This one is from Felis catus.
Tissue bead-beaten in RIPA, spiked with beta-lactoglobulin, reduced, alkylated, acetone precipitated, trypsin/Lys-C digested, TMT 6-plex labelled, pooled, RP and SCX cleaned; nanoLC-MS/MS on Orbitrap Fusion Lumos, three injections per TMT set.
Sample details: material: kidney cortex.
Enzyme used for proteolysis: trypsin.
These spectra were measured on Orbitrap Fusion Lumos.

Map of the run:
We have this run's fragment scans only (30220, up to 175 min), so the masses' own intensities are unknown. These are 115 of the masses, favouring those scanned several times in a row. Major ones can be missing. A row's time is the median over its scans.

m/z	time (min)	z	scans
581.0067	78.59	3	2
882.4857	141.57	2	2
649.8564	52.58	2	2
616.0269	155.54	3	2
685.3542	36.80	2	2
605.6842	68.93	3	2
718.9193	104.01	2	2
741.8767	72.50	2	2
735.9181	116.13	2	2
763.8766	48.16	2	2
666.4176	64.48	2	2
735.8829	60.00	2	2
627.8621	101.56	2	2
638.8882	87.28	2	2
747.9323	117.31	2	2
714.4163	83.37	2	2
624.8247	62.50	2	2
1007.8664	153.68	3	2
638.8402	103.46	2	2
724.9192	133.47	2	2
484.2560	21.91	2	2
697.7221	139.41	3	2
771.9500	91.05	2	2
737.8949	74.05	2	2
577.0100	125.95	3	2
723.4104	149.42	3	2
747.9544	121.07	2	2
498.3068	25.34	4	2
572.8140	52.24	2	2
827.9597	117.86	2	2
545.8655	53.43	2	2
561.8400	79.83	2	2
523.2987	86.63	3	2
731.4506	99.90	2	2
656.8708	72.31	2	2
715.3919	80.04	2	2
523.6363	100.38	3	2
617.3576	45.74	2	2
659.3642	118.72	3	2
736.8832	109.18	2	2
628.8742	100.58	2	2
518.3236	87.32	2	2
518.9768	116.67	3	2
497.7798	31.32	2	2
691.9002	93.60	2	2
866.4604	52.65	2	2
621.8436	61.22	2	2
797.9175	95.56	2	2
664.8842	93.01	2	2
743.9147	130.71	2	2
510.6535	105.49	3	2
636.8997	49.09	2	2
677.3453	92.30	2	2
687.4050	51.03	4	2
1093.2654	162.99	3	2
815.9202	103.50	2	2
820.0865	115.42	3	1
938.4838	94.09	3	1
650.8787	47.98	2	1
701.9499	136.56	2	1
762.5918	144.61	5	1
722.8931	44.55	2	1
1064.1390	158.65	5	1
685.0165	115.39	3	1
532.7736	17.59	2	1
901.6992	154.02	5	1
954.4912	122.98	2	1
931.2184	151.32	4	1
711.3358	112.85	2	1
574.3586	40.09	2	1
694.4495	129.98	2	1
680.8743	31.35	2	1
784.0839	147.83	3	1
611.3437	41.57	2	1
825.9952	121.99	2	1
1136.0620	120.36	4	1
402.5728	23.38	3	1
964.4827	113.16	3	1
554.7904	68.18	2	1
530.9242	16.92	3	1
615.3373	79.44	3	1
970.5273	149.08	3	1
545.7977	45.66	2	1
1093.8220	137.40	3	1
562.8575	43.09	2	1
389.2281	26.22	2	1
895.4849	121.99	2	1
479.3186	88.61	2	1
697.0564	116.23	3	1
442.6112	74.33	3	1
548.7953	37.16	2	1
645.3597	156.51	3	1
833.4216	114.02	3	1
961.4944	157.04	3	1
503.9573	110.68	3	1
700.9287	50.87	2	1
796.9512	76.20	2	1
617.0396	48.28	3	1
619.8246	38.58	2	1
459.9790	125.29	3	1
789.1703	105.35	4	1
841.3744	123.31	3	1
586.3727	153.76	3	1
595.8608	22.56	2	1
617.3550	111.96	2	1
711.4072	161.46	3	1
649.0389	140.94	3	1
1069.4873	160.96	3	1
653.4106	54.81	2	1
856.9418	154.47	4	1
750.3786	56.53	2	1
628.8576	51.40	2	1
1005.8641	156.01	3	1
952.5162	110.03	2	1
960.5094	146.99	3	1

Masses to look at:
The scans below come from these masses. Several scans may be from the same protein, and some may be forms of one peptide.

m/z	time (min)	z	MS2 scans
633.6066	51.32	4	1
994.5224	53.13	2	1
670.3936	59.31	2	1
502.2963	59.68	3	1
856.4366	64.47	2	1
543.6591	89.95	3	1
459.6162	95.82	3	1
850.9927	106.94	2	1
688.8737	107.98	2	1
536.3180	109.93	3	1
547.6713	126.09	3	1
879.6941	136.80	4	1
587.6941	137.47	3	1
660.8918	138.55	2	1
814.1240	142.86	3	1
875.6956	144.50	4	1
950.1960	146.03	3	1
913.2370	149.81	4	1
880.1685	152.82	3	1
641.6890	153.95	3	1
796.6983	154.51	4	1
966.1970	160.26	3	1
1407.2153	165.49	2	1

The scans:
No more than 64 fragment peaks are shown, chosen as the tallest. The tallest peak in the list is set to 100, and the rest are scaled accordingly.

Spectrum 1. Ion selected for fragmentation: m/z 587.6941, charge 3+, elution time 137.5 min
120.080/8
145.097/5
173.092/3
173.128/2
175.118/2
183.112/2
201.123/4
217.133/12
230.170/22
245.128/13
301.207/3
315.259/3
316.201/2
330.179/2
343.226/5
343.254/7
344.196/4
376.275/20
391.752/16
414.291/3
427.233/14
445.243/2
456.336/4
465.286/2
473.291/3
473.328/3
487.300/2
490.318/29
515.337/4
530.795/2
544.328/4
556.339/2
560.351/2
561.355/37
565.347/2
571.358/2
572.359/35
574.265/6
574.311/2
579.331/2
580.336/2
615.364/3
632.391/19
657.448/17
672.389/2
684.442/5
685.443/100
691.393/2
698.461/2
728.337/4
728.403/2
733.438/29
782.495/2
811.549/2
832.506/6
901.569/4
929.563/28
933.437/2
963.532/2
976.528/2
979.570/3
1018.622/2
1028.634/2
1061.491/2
Peptide: (+229.16)-ALTGLPFVTAANK(+229.16)
Confidence: 99%
Source protein: Fumarate hydratase, mitochondrial (FH, A0ABI7WHS5)
Assigned peaks: 376.275 = y1; 490.318 = y2; 561.355 = y3; 632.391 = y4; 733.438 = y5; 832.506 = y6; 979.570 = y7; 301.207 = b1; 414.291 = b2; 515.337 = b3; 572.359 = b4; 685.443 = b5; 782.495 = b6; 929.563 = b7; 1028.634 = b8; 473.291 = y2-NH3; 544.328 = y3-NH3; 615.364 = y4-NH3; 657.448 = a5; 901.569 = a7; 145.097 = int TA-CO; 173.092 = int TA; 173.128 = int VT-CO; 183.112 = int VT-H2O; 201.123 = int VT; 217.133 = int PF-CO; 245.128 = int PF; 344.196 = int PFV; 445.243 = int PFVT; 120.080 = Imm-F; 230.170 = tag ion

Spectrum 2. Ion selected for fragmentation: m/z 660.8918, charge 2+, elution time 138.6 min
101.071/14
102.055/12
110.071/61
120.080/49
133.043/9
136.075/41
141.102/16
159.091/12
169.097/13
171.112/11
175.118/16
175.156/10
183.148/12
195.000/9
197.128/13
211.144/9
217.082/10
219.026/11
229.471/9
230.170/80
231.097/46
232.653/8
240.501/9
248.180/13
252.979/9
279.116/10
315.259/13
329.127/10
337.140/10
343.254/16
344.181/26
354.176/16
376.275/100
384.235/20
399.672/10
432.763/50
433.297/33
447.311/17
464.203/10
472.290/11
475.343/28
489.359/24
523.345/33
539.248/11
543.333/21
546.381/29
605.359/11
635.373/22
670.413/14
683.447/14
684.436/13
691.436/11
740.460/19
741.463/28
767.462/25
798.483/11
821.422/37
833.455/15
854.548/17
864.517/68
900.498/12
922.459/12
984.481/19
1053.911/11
Peptide: no confident match

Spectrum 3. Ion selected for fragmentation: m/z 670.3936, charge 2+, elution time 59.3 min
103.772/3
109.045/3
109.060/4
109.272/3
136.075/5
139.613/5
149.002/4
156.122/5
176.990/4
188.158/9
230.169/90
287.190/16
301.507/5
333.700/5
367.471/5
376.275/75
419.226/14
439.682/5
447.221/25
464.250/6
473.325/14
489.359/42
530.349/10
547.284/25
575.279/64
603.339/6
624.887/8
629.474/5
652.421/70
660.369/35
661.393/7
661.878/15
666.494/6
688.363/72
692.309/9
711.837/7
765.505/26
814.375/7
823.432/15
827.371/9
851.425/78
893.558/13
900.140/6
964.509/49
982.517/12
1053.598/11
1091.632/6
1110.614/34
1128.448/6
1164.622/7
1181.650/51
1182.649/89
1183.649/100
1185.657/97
Peptide: (+229.16)-GC(+57.02)QIYLK(+229.16)
Confidence: 99%
Source protein: Aminopeptidase (ENPEP, A0ABI7YXB6)
Assigned peaks: 376.275 = y1; 489.359 = y2; 652.421 = y3; 765.505 = y4; 893.558 = y5; 1053.598 = y6; 287.190 = b1; 447.221 = b2; 575.279 = b3; 688.363 = b4; 851.425 = b5; 964.509 = b6; 419.226 = a2; 547.284 = a3; 660.369 = a4; 823.432 = a5; 661.393 = precursor-H2O++; 661.878 = precursor-NH3++; 136.075 = Imm-Y; 230.169 = tag ion

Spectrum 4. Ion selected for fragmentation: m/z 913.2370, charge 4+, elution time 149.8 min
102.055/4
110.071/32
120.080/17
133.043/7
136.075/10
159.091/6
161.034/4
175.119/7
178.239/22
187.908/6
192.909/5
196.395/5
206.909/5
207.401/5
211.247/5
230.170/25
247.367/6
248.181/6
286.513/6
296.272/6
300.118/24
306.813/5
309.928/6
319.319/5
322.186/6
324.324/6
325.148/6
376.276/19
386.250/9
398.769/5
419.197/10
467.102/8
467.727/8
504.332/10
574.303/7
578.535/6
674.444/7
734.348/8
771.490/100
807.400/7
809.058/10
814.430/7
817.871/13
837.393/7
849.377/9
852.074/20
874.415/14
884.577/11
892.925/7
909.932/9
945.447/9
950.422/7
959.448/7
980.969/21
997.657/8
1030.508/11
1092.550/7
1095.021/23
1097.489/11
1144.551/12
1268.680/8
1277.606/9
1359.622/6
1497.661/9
Peptide: (+229.16)-SQSSN(+0.98)DTFPTAMHIAAAVEVHEVLLPGLQK(+229.16)
Confidence: 85%
Next best: (+229.16)-SQ(+0.98)SSNDTFPTAMHIAAAVEVHEVLLPGLQK(+229.16) 15%
The peaks do not settle the modification site.
Source protein: Fumarate hydratase, mitochondrial (FH, A0ABI7WHS5)
Assigned peaks, taking the likeliest candidate: 376.276 = y1; 504.332 = y2; 674.444 = y4; 771.490 = y5; 386.250 = y5++; 884.577 = y6; 997.657 = y7; 734.348 = b5; 849.377 = b6; 950.422 = b7; 1097.489 = b8; 1497.661 = b12; 817.871 = b13++; 874.415 = b14++; 909.932 = b15++; 945.447 = b16++; 980.969 = b17++; 1030.508 = b18++; 1095.021 = b19++; 1144.551 = b20++; 809.058 = b21+++; 1277.606 = b22++; 852.074 = b22+++; 322.186 = int HIA; 102.055 = Imm-E; 110.071 = Imm-H; 120.080 = Imm-F; 230.170 = tag ion

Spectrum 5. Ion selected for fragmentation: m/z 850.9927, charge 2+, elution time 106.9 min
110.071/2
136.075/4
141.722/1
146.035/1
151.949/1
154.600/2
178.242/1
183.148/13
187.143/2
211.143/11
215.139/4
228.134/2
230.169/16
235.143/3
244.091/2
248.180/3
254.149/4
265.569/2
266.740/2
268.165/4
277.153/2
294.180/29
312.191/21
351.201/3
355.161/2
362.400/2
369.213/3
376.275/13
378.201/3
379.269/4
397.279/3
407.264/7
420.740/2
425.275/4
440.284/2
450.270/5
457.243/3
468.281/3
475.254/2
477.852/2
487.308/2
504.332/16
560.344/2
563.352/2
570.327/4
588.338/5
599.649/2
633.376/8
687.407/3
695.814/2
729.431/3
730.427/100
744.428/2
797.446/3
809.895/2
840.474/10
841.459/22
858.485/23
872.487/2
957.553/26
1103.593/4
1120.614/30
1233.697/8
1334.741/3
Peptide: GVPLTIYVQPEQK(+229.16)
Confidence: 99%
Source protein: Aminopeptidase (ENPEP, A0ABI7YXB6)
Assigned peaks: 376.275 = y1; 504.332 = y2; 633.376 = y3; 730.427 = y4; 858.485 = y5; 957.553 = y6; 1120.614 = y7; 1233.697 = y8; 1334.741 = y9; 254.149 = b3; 468.281 = b5; 744.428 = b7; 487.308 = y2-NH3; 840.474 = y5-H2O; 841.459 = y5-NH3; 1103.593 = y7-NH3; 450.270 = b5-H2O; 563.352 = b6-H2O; 440.284 = a5; 183.148 = int PL-CO; 187.143 = int LT-CO; 211.143 = int PL; 215.139 = int LT; 228.134 = int VQ; 277.153 = int IY; 294.180 = int PLT-H2O; 312.191 = int PLT; 355.161 = int QPE; 378.201 = int TIY; 425.275 = int PLTI; 588.338 = int PLTIY; 687.407 = int PLTIYV; 136.075 = Imm-Y; 230.169 = tag ion

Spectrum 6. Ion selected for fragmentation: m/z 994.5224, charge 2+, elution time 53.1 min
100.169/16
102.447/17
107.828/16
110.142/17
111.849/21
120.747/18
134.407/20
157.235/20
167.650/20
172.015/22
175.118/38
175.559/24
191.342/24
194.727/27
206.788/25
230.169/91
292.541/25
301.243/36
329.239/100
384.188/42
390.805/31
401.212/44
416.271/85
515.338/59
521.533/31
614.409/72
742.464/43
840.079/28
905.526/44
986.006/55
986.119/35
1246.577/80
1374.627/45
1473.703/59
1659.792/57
Peptide: (+229.16)-VSVVQYSGPGQQQPER
Confidence: 99%
Source protein: VWFA domain-containing protein (COL6A1, A0ABI8AFY4)
Assigned peaks: 175.118 = y1; 401.212 = y3; 1246.577 = y11; 1374.627 = y12; 1473.703 = y13; 1659.792 = y15; 329.239 = b1; 416.271 = b2; 515.338 = b3; 614.409 = b4; 742.464 = b5; 905.526 = b6; 384.188 = y3-NH3; 301.243 = a1; 986.006 = precursor-NH3++; 230.169 = tag ion

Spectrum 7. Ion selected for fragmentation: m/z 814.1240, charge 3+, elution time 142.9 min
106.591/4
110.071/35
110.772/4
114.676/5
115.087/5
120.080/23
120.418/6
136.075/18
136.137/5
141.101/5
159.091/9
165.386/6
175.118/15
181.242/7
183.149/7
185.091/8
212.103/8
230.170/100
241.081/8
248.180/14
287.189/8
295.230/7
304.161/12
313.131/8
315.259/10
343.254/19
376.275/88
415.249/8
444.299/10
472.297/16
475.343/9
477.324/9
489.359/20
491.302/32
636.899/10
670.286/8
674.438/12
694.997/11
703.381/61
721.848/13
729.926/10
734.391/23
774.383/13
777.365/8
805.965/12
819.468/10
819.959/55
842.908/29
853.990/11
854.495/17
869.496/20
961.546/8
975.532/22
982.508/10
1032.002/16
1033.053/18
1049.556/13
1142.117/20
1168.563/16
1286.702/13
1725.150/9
Peptide: (+229.16)-IEFDTFGELK(+229.16)VPN(+0.98)DK(+229.16)
Confidence: 98%
Source protein: Fumarate hydratase, mitochondrial (FH, A0ABI7WHS5)
Assigned peaks: 376.275 = y1; 491.302 = y2; 703.381 = y4; 636.899 = y7++; 729.926 = y9++; 853.990 = y11++; 1049.556 = y14++; 343.254 = b1; 472.297 = b2; 734.391 = b4; 982.508 = b6; 1168.563 = b8; 819.959 = b10++; 869.496 = b11++; 975.532 = b13++; 1033.053 = b14++; 315.259 = a1; 444.299 = a2; 120.080 = Imm-F; 230.170 = tag ion; 854.495 = y11++ 13C

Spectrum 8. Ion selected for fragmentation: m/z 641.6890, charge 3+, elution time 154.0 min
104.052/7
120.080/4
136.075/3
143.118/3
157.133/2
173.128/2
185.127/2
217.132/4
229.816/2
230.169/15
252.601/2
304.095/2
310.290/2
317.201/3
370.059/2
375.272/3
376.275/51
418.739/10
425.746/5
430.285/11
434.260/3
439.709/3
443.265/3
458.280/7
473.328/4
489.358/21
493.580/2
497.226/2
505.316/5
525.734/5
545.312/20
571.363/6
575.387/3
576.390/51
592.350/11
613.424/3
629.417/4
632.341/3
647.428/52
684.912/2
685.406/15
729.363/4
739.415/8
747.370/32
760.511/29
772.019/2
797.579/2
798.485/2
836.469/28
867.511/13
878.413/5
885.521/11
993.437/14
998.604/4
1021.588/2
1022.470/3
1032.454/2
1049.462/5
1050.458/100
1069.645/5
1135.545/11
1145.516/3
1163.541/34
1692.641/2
Peptide: no reliable match

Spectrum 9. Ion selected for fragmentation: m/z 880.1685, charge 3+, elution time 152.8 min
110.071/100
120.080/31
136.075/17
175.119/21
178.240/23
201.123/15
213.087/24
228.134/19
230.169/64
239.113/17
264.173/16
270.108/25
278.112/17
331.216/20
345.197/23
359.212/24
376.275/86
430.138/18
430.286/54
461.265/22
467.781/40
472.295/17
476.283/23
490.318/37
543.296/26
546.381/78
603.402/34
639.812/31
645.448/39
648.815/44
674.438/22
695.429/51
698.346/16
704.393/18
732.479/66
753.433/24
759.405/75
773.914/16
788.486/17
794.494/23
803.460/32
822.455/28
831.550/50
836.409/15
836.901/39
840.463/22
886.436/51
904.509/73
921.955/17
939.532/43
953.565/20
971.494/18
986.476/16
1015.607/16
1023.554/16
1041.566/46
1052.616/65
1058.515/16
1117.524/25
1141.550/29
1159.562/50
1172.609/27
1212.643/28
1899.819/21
Peptide: (+229.16)-DPTPLSVLC(+57.02)GPDVQVVSVGIK(+229.16)
Confidence: 99%
Source protein: VWFA domain-containing protein (COL6A1, A0ABI8AFY4)
Assigned peaks: 376.275 = y1; 546.381 = y3; 645.448 = y4; 732.479 = y5; 831.550 = y6; 345.197 = b1; 543.296 = b3; 753.433 = b5; 840.463 = b6; 939.532 = b7; 1052.616 = b8; 1212.643 = b9; 822.455 = b6-H2O; 270.108 = int GPD; 430.138 = int C(+57.02)GPD; 230.169 = tag ion

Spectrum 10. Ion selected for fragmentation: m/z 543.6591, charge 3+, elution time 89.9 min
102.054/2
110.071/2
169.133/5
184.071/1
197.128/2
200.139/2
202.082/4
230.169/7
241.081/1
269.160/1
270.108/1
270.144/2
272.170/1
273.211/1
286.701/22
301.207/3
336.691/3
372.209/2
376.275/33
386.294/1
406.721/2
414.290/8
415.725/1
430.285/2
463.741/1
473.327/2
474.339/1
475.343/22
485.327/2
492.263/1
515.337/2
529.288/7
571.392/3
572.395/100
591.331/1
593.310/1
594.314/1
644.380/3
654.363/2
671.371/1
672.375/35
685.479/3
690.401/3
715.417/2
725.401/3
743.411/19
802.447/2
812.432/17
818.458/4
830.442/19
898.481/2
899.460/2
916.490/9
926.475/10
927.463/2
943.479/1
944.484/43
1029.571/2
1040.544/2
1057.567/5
Peptide: (+229.16)-ALEEASNLPVK(+229.16)
Confidence: 99%
Source protein: Aminopeptidase (ENPEP, A0ABI7YXB6)
Assigned peaks: 376.275 = y1; 475.343 = y2; 572.395 = y3; 286.701 = y3++; 685.479 = y4; 301.207 = b1; 414.290 = b2; 672.375 = b4; 743.411 = b5; 830.442 = b6; 944.484 = b7; 1057.567 = b8; 654.363 = b4-H2O; 725.401 = b5-H2O; 812.432 = b6-H2O; 926.475 = b7-H2O; 927.463 = b7-NH3; 1040.544 = b8-NH3; 273.211 = a1; 386.294 = a2; 515.337 = a3; 644.380 = a4; 715.417 = a5; 802.447 = a6; 916.490 = a7; 1029.571 = a8; 169.133 = int PV-CO; 184.071 = int SN-H2O; 197.128 = int PV; 202.082 = int SN; 102.054 = Imm-E; 230.169 = tag ion

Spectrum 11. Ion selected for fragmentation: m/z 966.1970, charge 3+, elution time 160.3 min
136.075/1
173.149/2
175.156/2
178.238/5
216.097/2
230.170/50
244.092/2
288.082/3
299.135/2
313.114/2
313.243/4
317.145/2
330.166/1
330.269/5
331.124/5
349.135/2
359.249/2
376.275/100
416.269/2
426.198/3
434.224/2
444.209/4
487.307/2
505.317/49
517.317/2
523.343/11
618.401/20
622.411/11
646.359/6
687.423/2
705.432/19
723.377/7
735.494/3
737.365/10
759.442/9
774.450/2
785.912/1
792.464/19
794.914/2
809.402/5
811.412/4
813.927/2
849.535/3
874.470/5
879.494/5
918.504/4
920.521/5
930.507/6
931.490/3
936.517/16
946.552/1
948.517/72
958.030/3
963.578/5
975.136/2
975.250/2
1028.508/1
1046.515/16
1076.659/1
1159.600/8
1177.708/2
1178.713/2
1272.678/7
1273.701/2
Peptide: (+229.16)-SVTELN(+0.98)GDIITNTMTLNNIVFK(+229.16)
Confidence: 99%
Source protein: Fatty acid-binding protein, liver (FABP1, A0ABI7W3B5)
Assigned peaks: 376.275 = y1; 523.343 = y2; 622.411 = y3; 735.494 = y4; 849.535 = y5; 963.578 = y6; 1076.659 = y7; 1177.708 = y8; 416.269 = b2; 517.317 = b3; 646.359 = b4; 759.442 = b5; 874.470 = b6; 931.490 = b7; 1046.515 = b8; 1159.600 = b9; 1272.678 = b10; 359.249 = y1-NH3; 946.552 = y6-NH3; 1028.508 = b8-H2O; 288.082 = int N(+0.98)GD; 299.135 = int TNT-H2O; 317.145 = int TNT; 330.166 = int VTE; 230.170 = tag ion; 1178.713 = y8 13C

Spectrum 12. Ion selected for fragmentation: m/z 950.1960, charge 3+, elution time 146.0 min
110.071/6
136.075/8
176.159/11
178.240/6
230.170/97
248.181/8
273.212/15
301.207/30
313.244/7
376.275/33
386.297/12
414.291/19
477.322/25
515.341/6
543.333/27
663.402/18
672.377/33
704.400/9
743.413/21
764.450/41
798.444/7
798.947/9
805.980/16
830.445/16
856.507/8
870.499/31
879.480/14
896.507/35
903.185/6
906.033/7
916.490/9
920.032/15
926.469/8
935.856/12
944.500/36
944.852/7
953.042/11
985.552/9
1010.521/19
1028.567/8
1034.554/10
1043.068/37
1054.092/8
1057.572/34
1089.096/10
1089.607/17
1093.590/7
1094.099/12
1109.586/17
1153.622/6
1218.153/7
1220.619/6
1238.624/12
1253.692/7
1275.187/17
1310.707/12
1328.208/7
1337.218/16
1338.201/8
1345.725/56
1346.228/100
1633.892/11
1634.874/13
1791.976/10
Compared with scan 10, the neutral mass is about 1219.61 Da heavier. Recurring here: scan 10's b1, b2, b4, b5, b6, b8 and y1. Shifted by that mass, divided by the ion's charge: scan 10's y3++ to 896.507 (y11++ here).
Peptide: (+229.16)-ALEEASNLPVK(+229.16)EVMDTWTK(+229.16)
Confidence: 99%
Source protein: Aminopeptidase (ENPEP, A0ABI7YXB6)
Assigned peaks: 376.275 = y1; 477.322 = y2; 663.402 = y3; 764.450 = y4; 879.480 = y5; 1010.521 = y6; 1109.586 = y7; 1238.624 = y8; 798.444 = y9++; 896.507 = y11++; 953.042 = y12++; 1089.096 = y15++; 1153.622 = y16++; 1218.153 = y17++; 301.207 = b1; 414.291 = b2; 543.333 = b3; 672.377 = b4; 743.413 = b5; 830.445 = b6; 1057.572 = b8; 1253.692 = b10; 805.980 = b11++; 870.499 = b12++; 920.032 = b13++; 985.552 = b14++; 1043.068 = b15++; 1093.590 = b16++; 1220.619 = y8-H2O; 926.469 = b7-H2O; 1034.554 = b15-NH3++; 273.212 = a1; 386.297 = a2; 515.341 = a3; 230.170 = tag ion; 798.947 = y9++ 13C; 1089.607 = y15++ 13C; 1094.099 = b16++ 13C

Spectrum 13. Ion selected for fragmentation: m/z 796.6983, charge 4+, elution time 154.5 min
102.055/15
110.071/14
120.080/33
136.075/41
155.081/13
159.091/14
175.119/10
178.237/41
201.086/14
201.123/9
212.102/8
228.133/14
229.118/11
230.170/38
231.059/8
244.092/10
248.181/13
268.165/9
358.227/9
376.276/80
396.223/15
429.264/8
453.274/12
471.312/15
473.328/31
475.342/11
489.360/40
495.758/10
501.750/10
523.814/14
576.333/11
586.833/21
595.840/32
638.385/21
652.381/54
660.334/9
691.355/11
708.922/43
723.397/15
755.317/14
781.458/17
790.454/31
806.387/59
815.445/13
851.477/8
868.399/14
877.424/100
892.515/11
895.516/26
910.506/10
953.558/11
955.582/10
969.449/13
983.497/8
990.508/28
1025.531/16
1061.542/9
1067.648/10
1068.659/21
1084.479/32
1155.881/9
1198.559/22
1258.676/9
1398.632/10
Peptide: (+229.16)-QVEHPLLSGLLYPGLQALDEEYLK(+229.16)
Confidence: 99%
Source protein: Tyrosine--tRNA ligase (YARS1, A0ABI8AN20)
Assigned peaks: 376.276 = y1; 489.360 = y2; 781.458 = y4; 910.506 = y5; 1025.531 = y6; 358.227 = b1; 723.397 = b4; 523.814 = b7++; 595.840 = b9++; 652.381 = b10++; 708.922 = b11++; 790.454 = b12++; 586.833 = b9-H2O++; 268.165 = int PGL; 396.223 = int PGLQ; 102.055 = Imm-E; 110.071 = Imm-H; 136.075 = Imm-Y; 230.170 = tag ion

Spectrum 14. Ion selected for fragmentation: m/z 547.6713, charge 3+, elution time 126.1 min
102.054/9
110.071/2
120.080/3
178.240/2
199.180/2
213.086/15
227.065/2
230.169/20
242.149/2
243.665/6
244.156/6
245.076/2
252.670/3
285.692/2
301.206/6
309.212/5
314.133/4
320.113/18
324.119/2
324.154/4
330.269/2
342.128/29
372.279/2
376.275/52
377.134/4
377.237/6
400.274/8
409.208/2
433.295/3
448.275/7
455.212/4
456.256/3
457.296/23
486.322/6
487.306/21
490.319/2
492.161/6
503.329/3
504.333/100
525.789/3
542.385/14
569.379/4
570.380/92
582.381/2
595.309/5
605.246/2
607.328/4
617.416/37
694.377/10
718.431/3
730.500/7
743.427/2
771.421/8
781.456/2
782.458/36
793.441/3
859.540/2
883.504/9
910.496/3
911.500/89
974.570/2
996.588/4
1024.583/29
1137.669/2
Peptide: (+229.16)-AVGLPDELIQK(+229.16)
Confidence: 99%
Source protein: Fatty acid-binding protein, liver (FABP1, A0ABI7W3B5)
Assigned peaks: 376.275 = y1; 504.333 = y2; 252.670 = y2++; 617.416 = y3; 309.212 = y3++; 730.500 = y4; 859.540 = y5; 974.570 = y6; 301.206 = b1; 400.274 = b2; 457.296 = b3; 570.380 = b4; 782.458 = b6; 911.500 = b7; 1024.583 = b8; 1137.669 = b9; 486.322 = y2-H2O; 487.306 = y2-NH3; 244.156 = y2-NH3++; 372.279 = a2; 542.385 = a4; 883.504 = a7; 996.588 = a8; 213.086 = int PD; 227.065 = int DE-H2O; 242.149 = int IQ; 245.076 = int DE; 324.119 = int PDE-H2O; 342.128 = int PDE; 455.212 = int LPDE; 102.054 = Imm-E; 230.169 = tag ion

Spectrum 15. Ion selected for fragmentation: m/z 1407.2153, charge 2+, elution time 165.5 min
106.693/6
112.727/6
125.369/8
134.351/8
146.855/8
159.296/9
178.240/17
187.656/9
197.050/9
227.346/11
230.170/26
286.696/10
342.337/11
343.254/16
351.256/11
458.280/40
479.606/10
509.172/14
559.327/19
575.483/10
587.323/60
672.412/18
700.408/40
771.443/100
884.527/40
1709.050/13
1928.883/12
Peptide: (+229.16)-LDEIAIPDFGTGAMENWGLITYR selected as M+2
Confidence: 85%
Next best: (+229.16)-LDEIAIPDFGTGAMEN(+0.98)WGLITYR selected as M+1 5%
The 1 Da shift has two readings: isotope or deamidation.
Source protein: Aminopeptidase (ENPEP, A0ABI7YXB6)
Assigned peaks, taking the likeliest candidate: 343.254 = b1; 458.280 = b2; 587.323 = b3; 700.408 = b4; 771.443 = b5; 884.527 = b6; 559.327 = a3; 672.412 = a4; 230.170 = tag ion

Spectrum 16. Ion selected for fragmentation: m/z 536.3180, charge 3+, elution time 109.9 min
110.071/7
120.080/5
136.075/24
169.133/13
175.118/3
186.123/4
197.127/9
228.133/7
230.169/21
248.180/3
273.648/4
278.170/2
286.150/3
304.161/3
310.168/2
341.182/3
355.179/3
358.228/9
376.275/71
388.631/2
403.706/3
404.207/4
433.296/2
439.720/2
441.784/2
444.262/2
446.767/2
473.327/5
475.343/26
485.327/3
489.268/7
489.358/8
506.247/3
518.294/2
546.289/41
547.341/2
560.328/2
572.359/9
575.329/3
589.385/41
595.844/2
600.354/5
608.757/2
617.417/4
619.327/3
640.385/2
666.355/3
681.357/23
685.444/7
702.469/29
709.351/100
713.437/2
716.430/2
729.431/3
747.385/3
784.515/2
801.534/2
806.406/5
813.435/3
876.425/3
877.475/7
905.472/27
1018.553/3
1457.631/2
Peptide: (+229.16)-QMGYPVLNVK(+229.16)
Confidence: 99%
Source protein: Aminopeptidase (ENPEP, A0ABI7YXB6)
Assigned peaks: 376.275 = y1; 475.343 = y2; 589.385 = y3; 702.469 = y4; 801.534 = y5; 358.228 = b1; 489.268 = b2; 546.289 = b3; 709.351 = b4; 806.406 = b5; 905.472 = b6; 1018.553 = b7; 572.359 = y3-NH3; 685.444 = y4-NH3; 784.515 = y5-NH3; 518.294 = a3; 681.357 = a4; 877.475 = a6; 169.133 = int PV-CO; 197.127 = int PV; 228.133 = int LN; 136.075 = Imm-Y; 230.169 = tag ion

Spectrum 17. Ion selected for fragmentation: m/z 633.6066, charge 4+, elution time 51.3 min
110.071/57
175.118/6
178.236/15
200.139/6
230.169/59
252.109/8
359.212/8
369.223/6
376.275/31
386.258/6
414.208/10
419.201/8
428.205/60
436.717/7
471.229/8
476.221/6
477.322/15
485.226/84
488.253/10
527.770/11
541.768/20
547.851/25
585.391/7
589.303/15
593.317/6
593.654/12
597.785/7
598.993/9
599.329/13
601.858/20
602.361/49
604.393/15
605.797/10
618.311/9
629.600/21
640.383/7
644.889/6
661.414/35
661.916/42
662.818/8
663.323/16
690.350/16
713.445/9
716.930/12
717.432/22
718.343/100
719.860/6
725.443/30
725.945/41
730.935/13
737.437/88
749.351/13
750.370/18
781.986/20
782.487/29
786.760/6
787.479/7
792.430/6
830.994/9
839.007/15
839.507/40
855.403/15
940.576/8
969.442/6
Peptide: (+229.16)-EETEHNLQNLK(+229.16)PYTK(+229.16)
Confidence: 99%
Source protein: protein-tyrosine-phosphatase (PTPRC, A0ABI7W5B3)
Assigned peaks: 376.275 = y1; 477.322 = y2; 640.383 = y3; 737.437 = y4; 369.223 = y4++; 547.851 = y5++; 604.393 = y6++; 661.414 = y7++; 725.443 = y8++; 781.986 = y9++; 839.007 = y10++; 359.212 = b1; 488.253 = b2; 589.303 = b3; 718.343 = b4; 855.403 = b5; 428.205 = b5++; 969.442 = b6; 485.226 = b6++; 541.768 = b7++; 605.797 = b8++; 662.818 = b9++; 598.993 = b11+++; 716.930 = y8-NH3++; 419.201 = b5-H2O++; 476.221 = b6-H2O++; 690.350 = a4; 252.109 = int HN; 585.391 = int NLK(+229.16); 713.445 = int QNLK(+229.16); 110.071 = Imm-H; 230.169 = tag ion; 599.329 = b11+++ 13C; 661.916 = y7++ 13C; 725.945 = y8++ 13C; 782.487 = y9++ 13C

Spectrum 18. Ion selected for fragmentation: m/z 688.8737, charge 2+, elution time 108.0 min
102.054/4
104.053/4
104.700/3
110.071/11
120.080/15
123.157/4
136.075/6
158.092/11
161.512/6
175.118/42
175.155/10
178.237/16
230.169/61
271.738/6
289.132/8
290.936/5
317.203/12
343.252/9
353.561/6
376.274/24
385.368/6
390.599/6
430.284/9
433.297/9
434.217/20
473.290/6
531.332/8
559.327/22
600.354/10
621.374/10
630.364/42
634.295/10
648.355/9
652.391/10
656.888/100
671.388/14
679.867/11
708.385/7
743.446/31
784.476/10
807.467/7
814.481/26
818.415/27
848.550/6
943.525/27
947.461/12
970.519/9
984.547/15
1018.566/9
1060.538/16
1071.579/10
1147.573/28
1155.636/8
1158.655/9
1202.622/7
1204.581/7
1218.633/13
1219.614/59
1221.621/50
Peptide: (+229.16)-SLEAIAEQMR
Confidence: 99%
Source protein: ATP-dependent 6-phosphofructokinase (PFKP, A0ABI7YTJ9)
Assigned peaks: 175.118 = y1; 434.217 = y3; 634.295 = y5; 818.415 = y7; 947.461 = y8; 1060.538 = y9; 317.203 = b1; 430.284 = b2; 559.327 = b3; 630.364 = b4; 743.446 = b5; 814.481 = b6; 943.525 = b7; 1071.579 = b8; 1202.622 = b9; 158.092 = y1-NH3; 289.132 = y2-NH3; 531.332 = a3; 679.867 = precursor-H2O++; 102.054 = Imm-E; 104.053 = Imm-M; 230.169 = tag ion

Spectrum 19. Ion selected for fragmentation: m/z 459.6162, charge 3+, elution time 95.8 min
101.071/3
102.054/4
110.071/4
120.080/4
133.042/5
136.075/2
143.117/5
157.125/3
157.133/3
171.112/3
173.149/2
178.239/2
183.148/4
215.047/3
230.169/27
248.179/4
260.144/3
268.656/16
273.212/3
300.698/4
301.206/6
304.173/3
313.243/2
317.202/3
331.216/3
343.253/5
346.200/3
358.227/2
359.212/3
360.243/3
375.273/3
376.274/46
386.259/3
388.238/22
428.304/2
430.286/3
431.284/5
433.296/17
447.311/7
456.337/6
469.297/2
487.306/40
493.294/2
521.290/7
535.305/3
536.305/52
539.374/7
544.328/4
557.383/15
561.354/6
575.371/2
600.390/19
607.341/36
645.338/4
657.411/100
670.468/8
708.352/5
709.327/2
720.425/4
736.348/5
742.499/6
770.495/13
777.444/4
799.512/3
Peptide: (+229.16)-ASVLGLAC(+57.02)K(+229.16)
Confidence: 99%
Source protein: Aminopeptidase (ENPEP, A0ABI7YXB6)
Assigned peaks: 376.274 = y1; 536.305 = y2; 268.656 = y2++; 607.341 = y3; 304.173 = y3++; 720.425 = y4; 777.444 = y5; 301.206 = b1; 388.238 = b2; 487.306 = b3; 600.390 = b4; 657.411 = b5; 770.495 = b6; 260.144 = y2-NH3++; 469.297 = b3-H2O; 273.212 = a1; 360.243 = a2; 742.499 = a6; 143.117 = int LG-CO; 171.112 = int LG; 133.042 = Imm-C(cam); 230.169 = tag ion

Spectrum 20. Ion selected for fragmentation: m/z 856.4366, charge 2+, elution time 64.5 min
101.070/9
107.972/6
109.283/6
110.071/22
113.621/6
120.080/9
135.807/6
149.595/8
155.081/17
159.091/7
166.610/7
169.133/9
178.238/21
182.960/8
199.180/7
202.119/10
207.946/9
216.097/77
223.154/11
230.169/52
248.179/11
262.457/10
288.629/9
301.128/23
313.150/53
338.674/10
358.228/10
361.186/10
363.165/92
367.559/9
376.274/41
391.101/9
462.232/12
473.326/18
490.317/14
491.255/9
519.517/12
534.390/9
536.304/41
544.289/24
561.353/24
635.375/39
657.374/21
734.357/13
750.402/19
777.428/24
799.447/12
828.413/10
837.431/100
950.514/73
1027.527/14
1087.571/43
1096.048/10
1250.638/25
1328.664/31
Peptide: TNFVYHLSDVC(+57.02)K(+229.16)
Confidence: 99%
Source protein: Joining chain of multimeric IgA and IgM (AK6, A0ABI7X8W1)
Assigned peaks: 376.274 = y1; 536.304 = y2; 635.375 = y3; 750.402 = y4; 837.431 = y5; 950.514 = y6; 1087.571 = y7; 544.289 = y7++; 1250.638 = y8; 216.097 = b2; 363.165 = b3; 462.232 = b4; 301.128 = int YH; 361.186 = int NFV; 110.071 = Imm-H; 120.080 = Imm-F; 230.169 = tag ion

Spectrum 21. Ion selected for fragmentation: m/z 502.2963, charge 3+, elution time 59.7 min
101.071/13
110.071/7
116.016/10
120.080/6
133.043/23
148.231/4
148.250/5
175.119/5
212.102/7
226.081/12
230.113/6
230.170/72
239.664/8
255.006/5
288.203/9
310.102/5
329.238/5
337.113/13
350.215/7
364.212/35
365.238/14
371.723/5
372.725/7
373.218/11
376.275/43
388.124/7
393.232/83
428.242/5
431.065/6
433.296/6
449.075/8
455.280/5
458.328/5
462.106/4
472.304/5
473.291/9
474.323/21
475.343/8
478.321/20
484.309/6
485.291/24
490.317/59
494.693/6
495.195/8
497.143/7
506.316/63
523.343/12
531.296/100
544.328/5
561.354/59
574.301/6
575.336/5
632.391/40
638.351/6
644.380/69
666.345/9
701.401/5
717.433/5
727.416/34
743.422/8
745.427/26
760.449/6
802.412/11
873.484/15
Peptide: (+229.16)-VSDLTQAANK(+229.16)
Confidence: 99%
Source protein: Desmin (DES, A0ABI7XZW9)
Assigned peaks: 376.275 = y1; 490.317 = y2; 561.354 = y3; 632.391 = y4; 760.449 = y5; 329.238 = b1; 531.296 = b3; 644.380 = b4; 745.427 = b5; 873.484 = b6; 472.304 = y2-H2O; 473.291 = y2-NH3; 544.328 = y3-NH3; 743.422 = y5-NH3; 727.416 = b5-H2O; 717.433 = a5; 212.102 = int TQ-H2O; 230.113 = int TQ; 101.071 = Imm-Q; 230.170 = tag ion

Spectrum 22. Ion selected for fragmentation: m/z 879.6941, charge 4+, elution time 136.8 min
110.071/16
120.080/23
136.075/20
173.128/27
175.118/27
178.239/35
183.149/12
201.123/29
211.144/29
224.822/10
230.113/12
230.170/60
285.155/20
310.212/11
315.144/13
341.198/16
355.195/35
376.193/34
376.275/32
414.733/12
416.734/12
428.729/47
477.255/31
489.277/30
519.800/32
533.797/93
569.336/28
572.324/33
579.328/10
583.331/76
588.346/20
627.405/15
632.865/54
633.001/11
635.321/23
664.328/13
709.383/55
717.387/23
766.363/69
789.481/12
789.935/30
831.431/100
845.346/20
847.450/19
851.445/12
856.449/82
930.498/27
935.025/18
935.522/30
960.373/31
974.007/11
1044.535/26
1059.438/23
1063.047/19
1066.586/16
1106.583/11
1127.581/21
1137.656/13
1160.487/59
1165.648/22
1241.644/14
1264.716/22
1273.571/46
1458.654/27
Peptide: (+229.16)-LNDHFPLVVWQTGSGTQTNM(+15.99)NVNEVISNR
Confidence: 99%
Source protein: Fumarate hydratase, mitochondrial (FH, A0ABI7WHS5)
Assigned peaks: 175.118 = y1; 376.193 = y3; 489.277 = y4; 588.346 = y5; 717.387 = y6; 831.431 = y7; 930.498 = y8; 1044.535 = y9; 572.324 = b3; 709.383 = b4; 355.195 = b4++; 856.449 = b5; 428.729 = b5++; 477.255 = b6++; 1066.586 = b7; 533.797 = b7++; 1165.648 = b8; 583.331 = b8++; 1264.716 = b9; 632.865 = b9++; 789.935 = b11++; 1127.581 = y10-CH4SO; 1137.656 = a8; 173.128 = int IS-CO; 183.149 = int PL-CO; 201.123 = int IS; 211.144 = int PL; 230.113 = int QT; 310.212 = int PLV; 315.144 = int WQ; 110.071 = Imm-H; 120.080 = Imm-F; 230.170 = tag ion

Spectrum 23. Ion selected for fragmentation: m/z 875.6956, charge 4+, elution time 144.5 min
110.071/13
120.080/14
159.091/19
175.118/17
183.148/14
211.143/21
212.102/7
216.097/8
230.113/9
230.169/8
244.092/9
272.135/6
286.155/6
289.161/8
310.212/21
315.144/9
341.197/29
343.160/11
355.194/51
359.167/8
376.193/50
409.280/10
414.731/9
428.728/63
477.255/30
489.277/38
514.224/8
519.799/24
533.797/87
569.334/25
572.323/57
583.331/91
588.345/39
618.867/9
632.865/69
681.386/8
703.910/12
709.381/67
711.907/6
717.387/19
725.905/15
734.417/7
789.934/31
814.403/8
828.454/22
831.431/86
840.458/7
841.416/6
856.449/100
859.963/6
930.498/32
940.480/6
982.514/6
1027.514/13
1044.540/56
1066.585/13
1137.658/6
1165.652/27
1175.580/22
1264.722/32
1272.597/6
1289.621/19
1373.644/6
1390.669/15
Against scan 22, this peptide measures about 15.99 Da lighter. Recurring here: that scan's y1, y3, y4, y5, y6, y7, y8 and y9.
Peptide: (+229.16)-LNDHFPLVVWQTGSGTQTNMNVNEVISNR
Confidence: 99%
Source protein: Fumarate hydratase, mitochondrial (FH, A0ABI7WHS5)
Assigned peaks: 175.118 = y1; 289.161 = y2; 376.193 = y3; 489.277 = y4; 588.345 = y5; 717.387 = y6; 831.431 = y7; 930.498 = y8; 1044.540 = y9; 1175.580 = y10; 1289.621 = y11; 1390.669 = y12; 572.323 = b3; 709.381 = b4; 355.194 = b4++; 856.449 = b5; 428.728 = b5++; 477.255 = b6++; 1066.585 = b7; 533.797 = b7++; 1165.652 = b8; 583.331 = b8++; 1264.722 = b9; 632.865 = b9++; 725.905 = b10++; 789.934 = b11++; 840.458 = b12++; 272.135 = y2-NH3; 359.167 = y3-NH3; 814.403 = y7-NH3; 1027.514 = y9-NH3; 1272.597 = y11-NH3; 1373.644 = y12-NH3; 859.963 = b13-H2O++; 982.514 = b16-H2O++; 681.386 = a4; 828.454 = a5; 1137.658 = a8; 183.148 = int PL-CO; 211.143 = int PL; 212.102 = int QT-H2O; 216.097 = int TN; 230.113 = int QT; 244.092 = int NE; 286.155 = int VW; 310.212 = int PLV; 315.144 = int WQ; 343.160 = int VNE; 409.280 = int PLVV; 110.071 = Imm-H; 120.080 = Imm-F; 159.091 = Imm-W; 230.169 = tag ion

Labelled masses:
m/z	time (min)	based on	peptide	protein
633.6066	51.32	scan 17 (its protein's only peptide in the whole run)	(+229.16)-EETEHNLQNLK(+229.16)PYTK(+229.16)	PTPRC (rests on one peptide)
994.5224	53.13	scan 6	(+229.16)-VSVVQYSGPGQQQPER	COL6A1
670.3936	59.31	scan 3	(+229.16)-GC(+57.02)QIYLK(+229.16)	ENPEP
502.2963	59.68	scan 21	(+229.16)-VSDLTQAANK(+229.16)	DES
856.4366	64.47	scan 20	TNFVYHLSDVC(+57.02)K(+229.16)	AK6
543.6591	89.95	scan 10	(+229.16)-ALEEASNLPVK(+229.16)	ENPEP
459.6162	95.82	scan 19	(+229.16)-ASVLGLAC(+57.02)K(+229.16)	ENPEP
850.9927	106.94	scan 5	GVPLTIYVQPEQK(+229.16)	ENPEP
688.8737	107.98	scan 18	(+229.16)-SLEAIAEQMR	PFKP
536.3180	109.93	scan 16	(+229.16)-QMGYPVLNVK(+229.16)	ENPEP
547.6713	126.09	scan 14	(+229.16)-AVGLPDELIQK(+229.16)	FABP1
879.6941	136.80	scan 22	(+229.16)-LNDHFPLVVWQTGSGTQTNM(+15.99)NVNEVISNR	Fumarate hydratase, mitochondrial (A0ABI7WHS5)
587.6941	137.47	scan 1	(+229.16)-ALTGLPFVTAANK(+229.16)	Fumarate hydratase, mitochondrial (A0ABI7WHS5)
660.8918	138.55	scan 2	unlabelled	-
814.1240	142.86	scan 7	(+229.16)-IEFDTFGELK(+229.16)VPN(+0.98)DK(+229.16)	Fumarate hydratase, mitochondrial (A0ABI7WHS5)
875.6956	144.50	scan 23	(+229.16)-LNDHFPLVVWQTGSGTQTNMNVNEVISNR	Fumarate hydratase, mitochondrial (A0ABI7WHS5)
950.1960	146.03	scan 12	(+229.16)-ALEEASNLPVK(+229.16)EVMDTWTK(+229.16)	ENPEP
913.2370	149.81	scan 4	(+229.16)-SQSSN(+0.98)DTFPTAMHIAAAVEVHEVLLPGLQK(+229.16) (site uncertain)	Fumarate hydratase, mitochondrial (A0ABI7WHS5)
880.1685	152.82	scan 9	(+229.16)-DPTPLSVLC(+57.02)GPDVQVVSVGIK(+229.16)	COL6A1
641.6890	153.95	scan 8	unlabelled	-
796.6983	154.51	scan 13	(+229.16)-QVEHPLLSGLLYPGLQALDEEYLK(+229.16)	YARS1
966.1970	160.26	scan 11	(+229.16)-SVTELN(+0.98)GDIITNTMTLNNIVFK(+229.16)	FABP1
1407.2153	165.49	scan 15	(+229.16)-LDEIAIPDFGTGAMENWGLITYR selected as M+2	ENPEP

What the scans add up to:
- Scans 1, 4, 7, 22 and 23: 4 peptides of Fumarate hydratase, mitochondrial (FH, A0ABI7WHS5). These scans cover residues 74-88, 154-182, 206-235 and 321-333 of its 532 residues.
- Scans 3, 5, 10, 12, 15, 16 and 19: 7 peptides of Aminopeptidase (ENPEP, A0ABI7YXB6). These scans cover residues 299-311, 341-363, 496-502, 517-545 and 741-749 of its 952 residues.
- Scans 6 and 9: 2 peptides of VWFA domain-containing protein (COL6A1, A0ABI8AFY4). These scans cover residues 737-757 and 872-887 of its 1027 residues.
- Scans 11 and 14: 2 peptides of Fatty acid-binding protein, liver (FABP1, A0ABI7W3B5). These scans cover residues 21-31 and 100-121 of its 127 residues.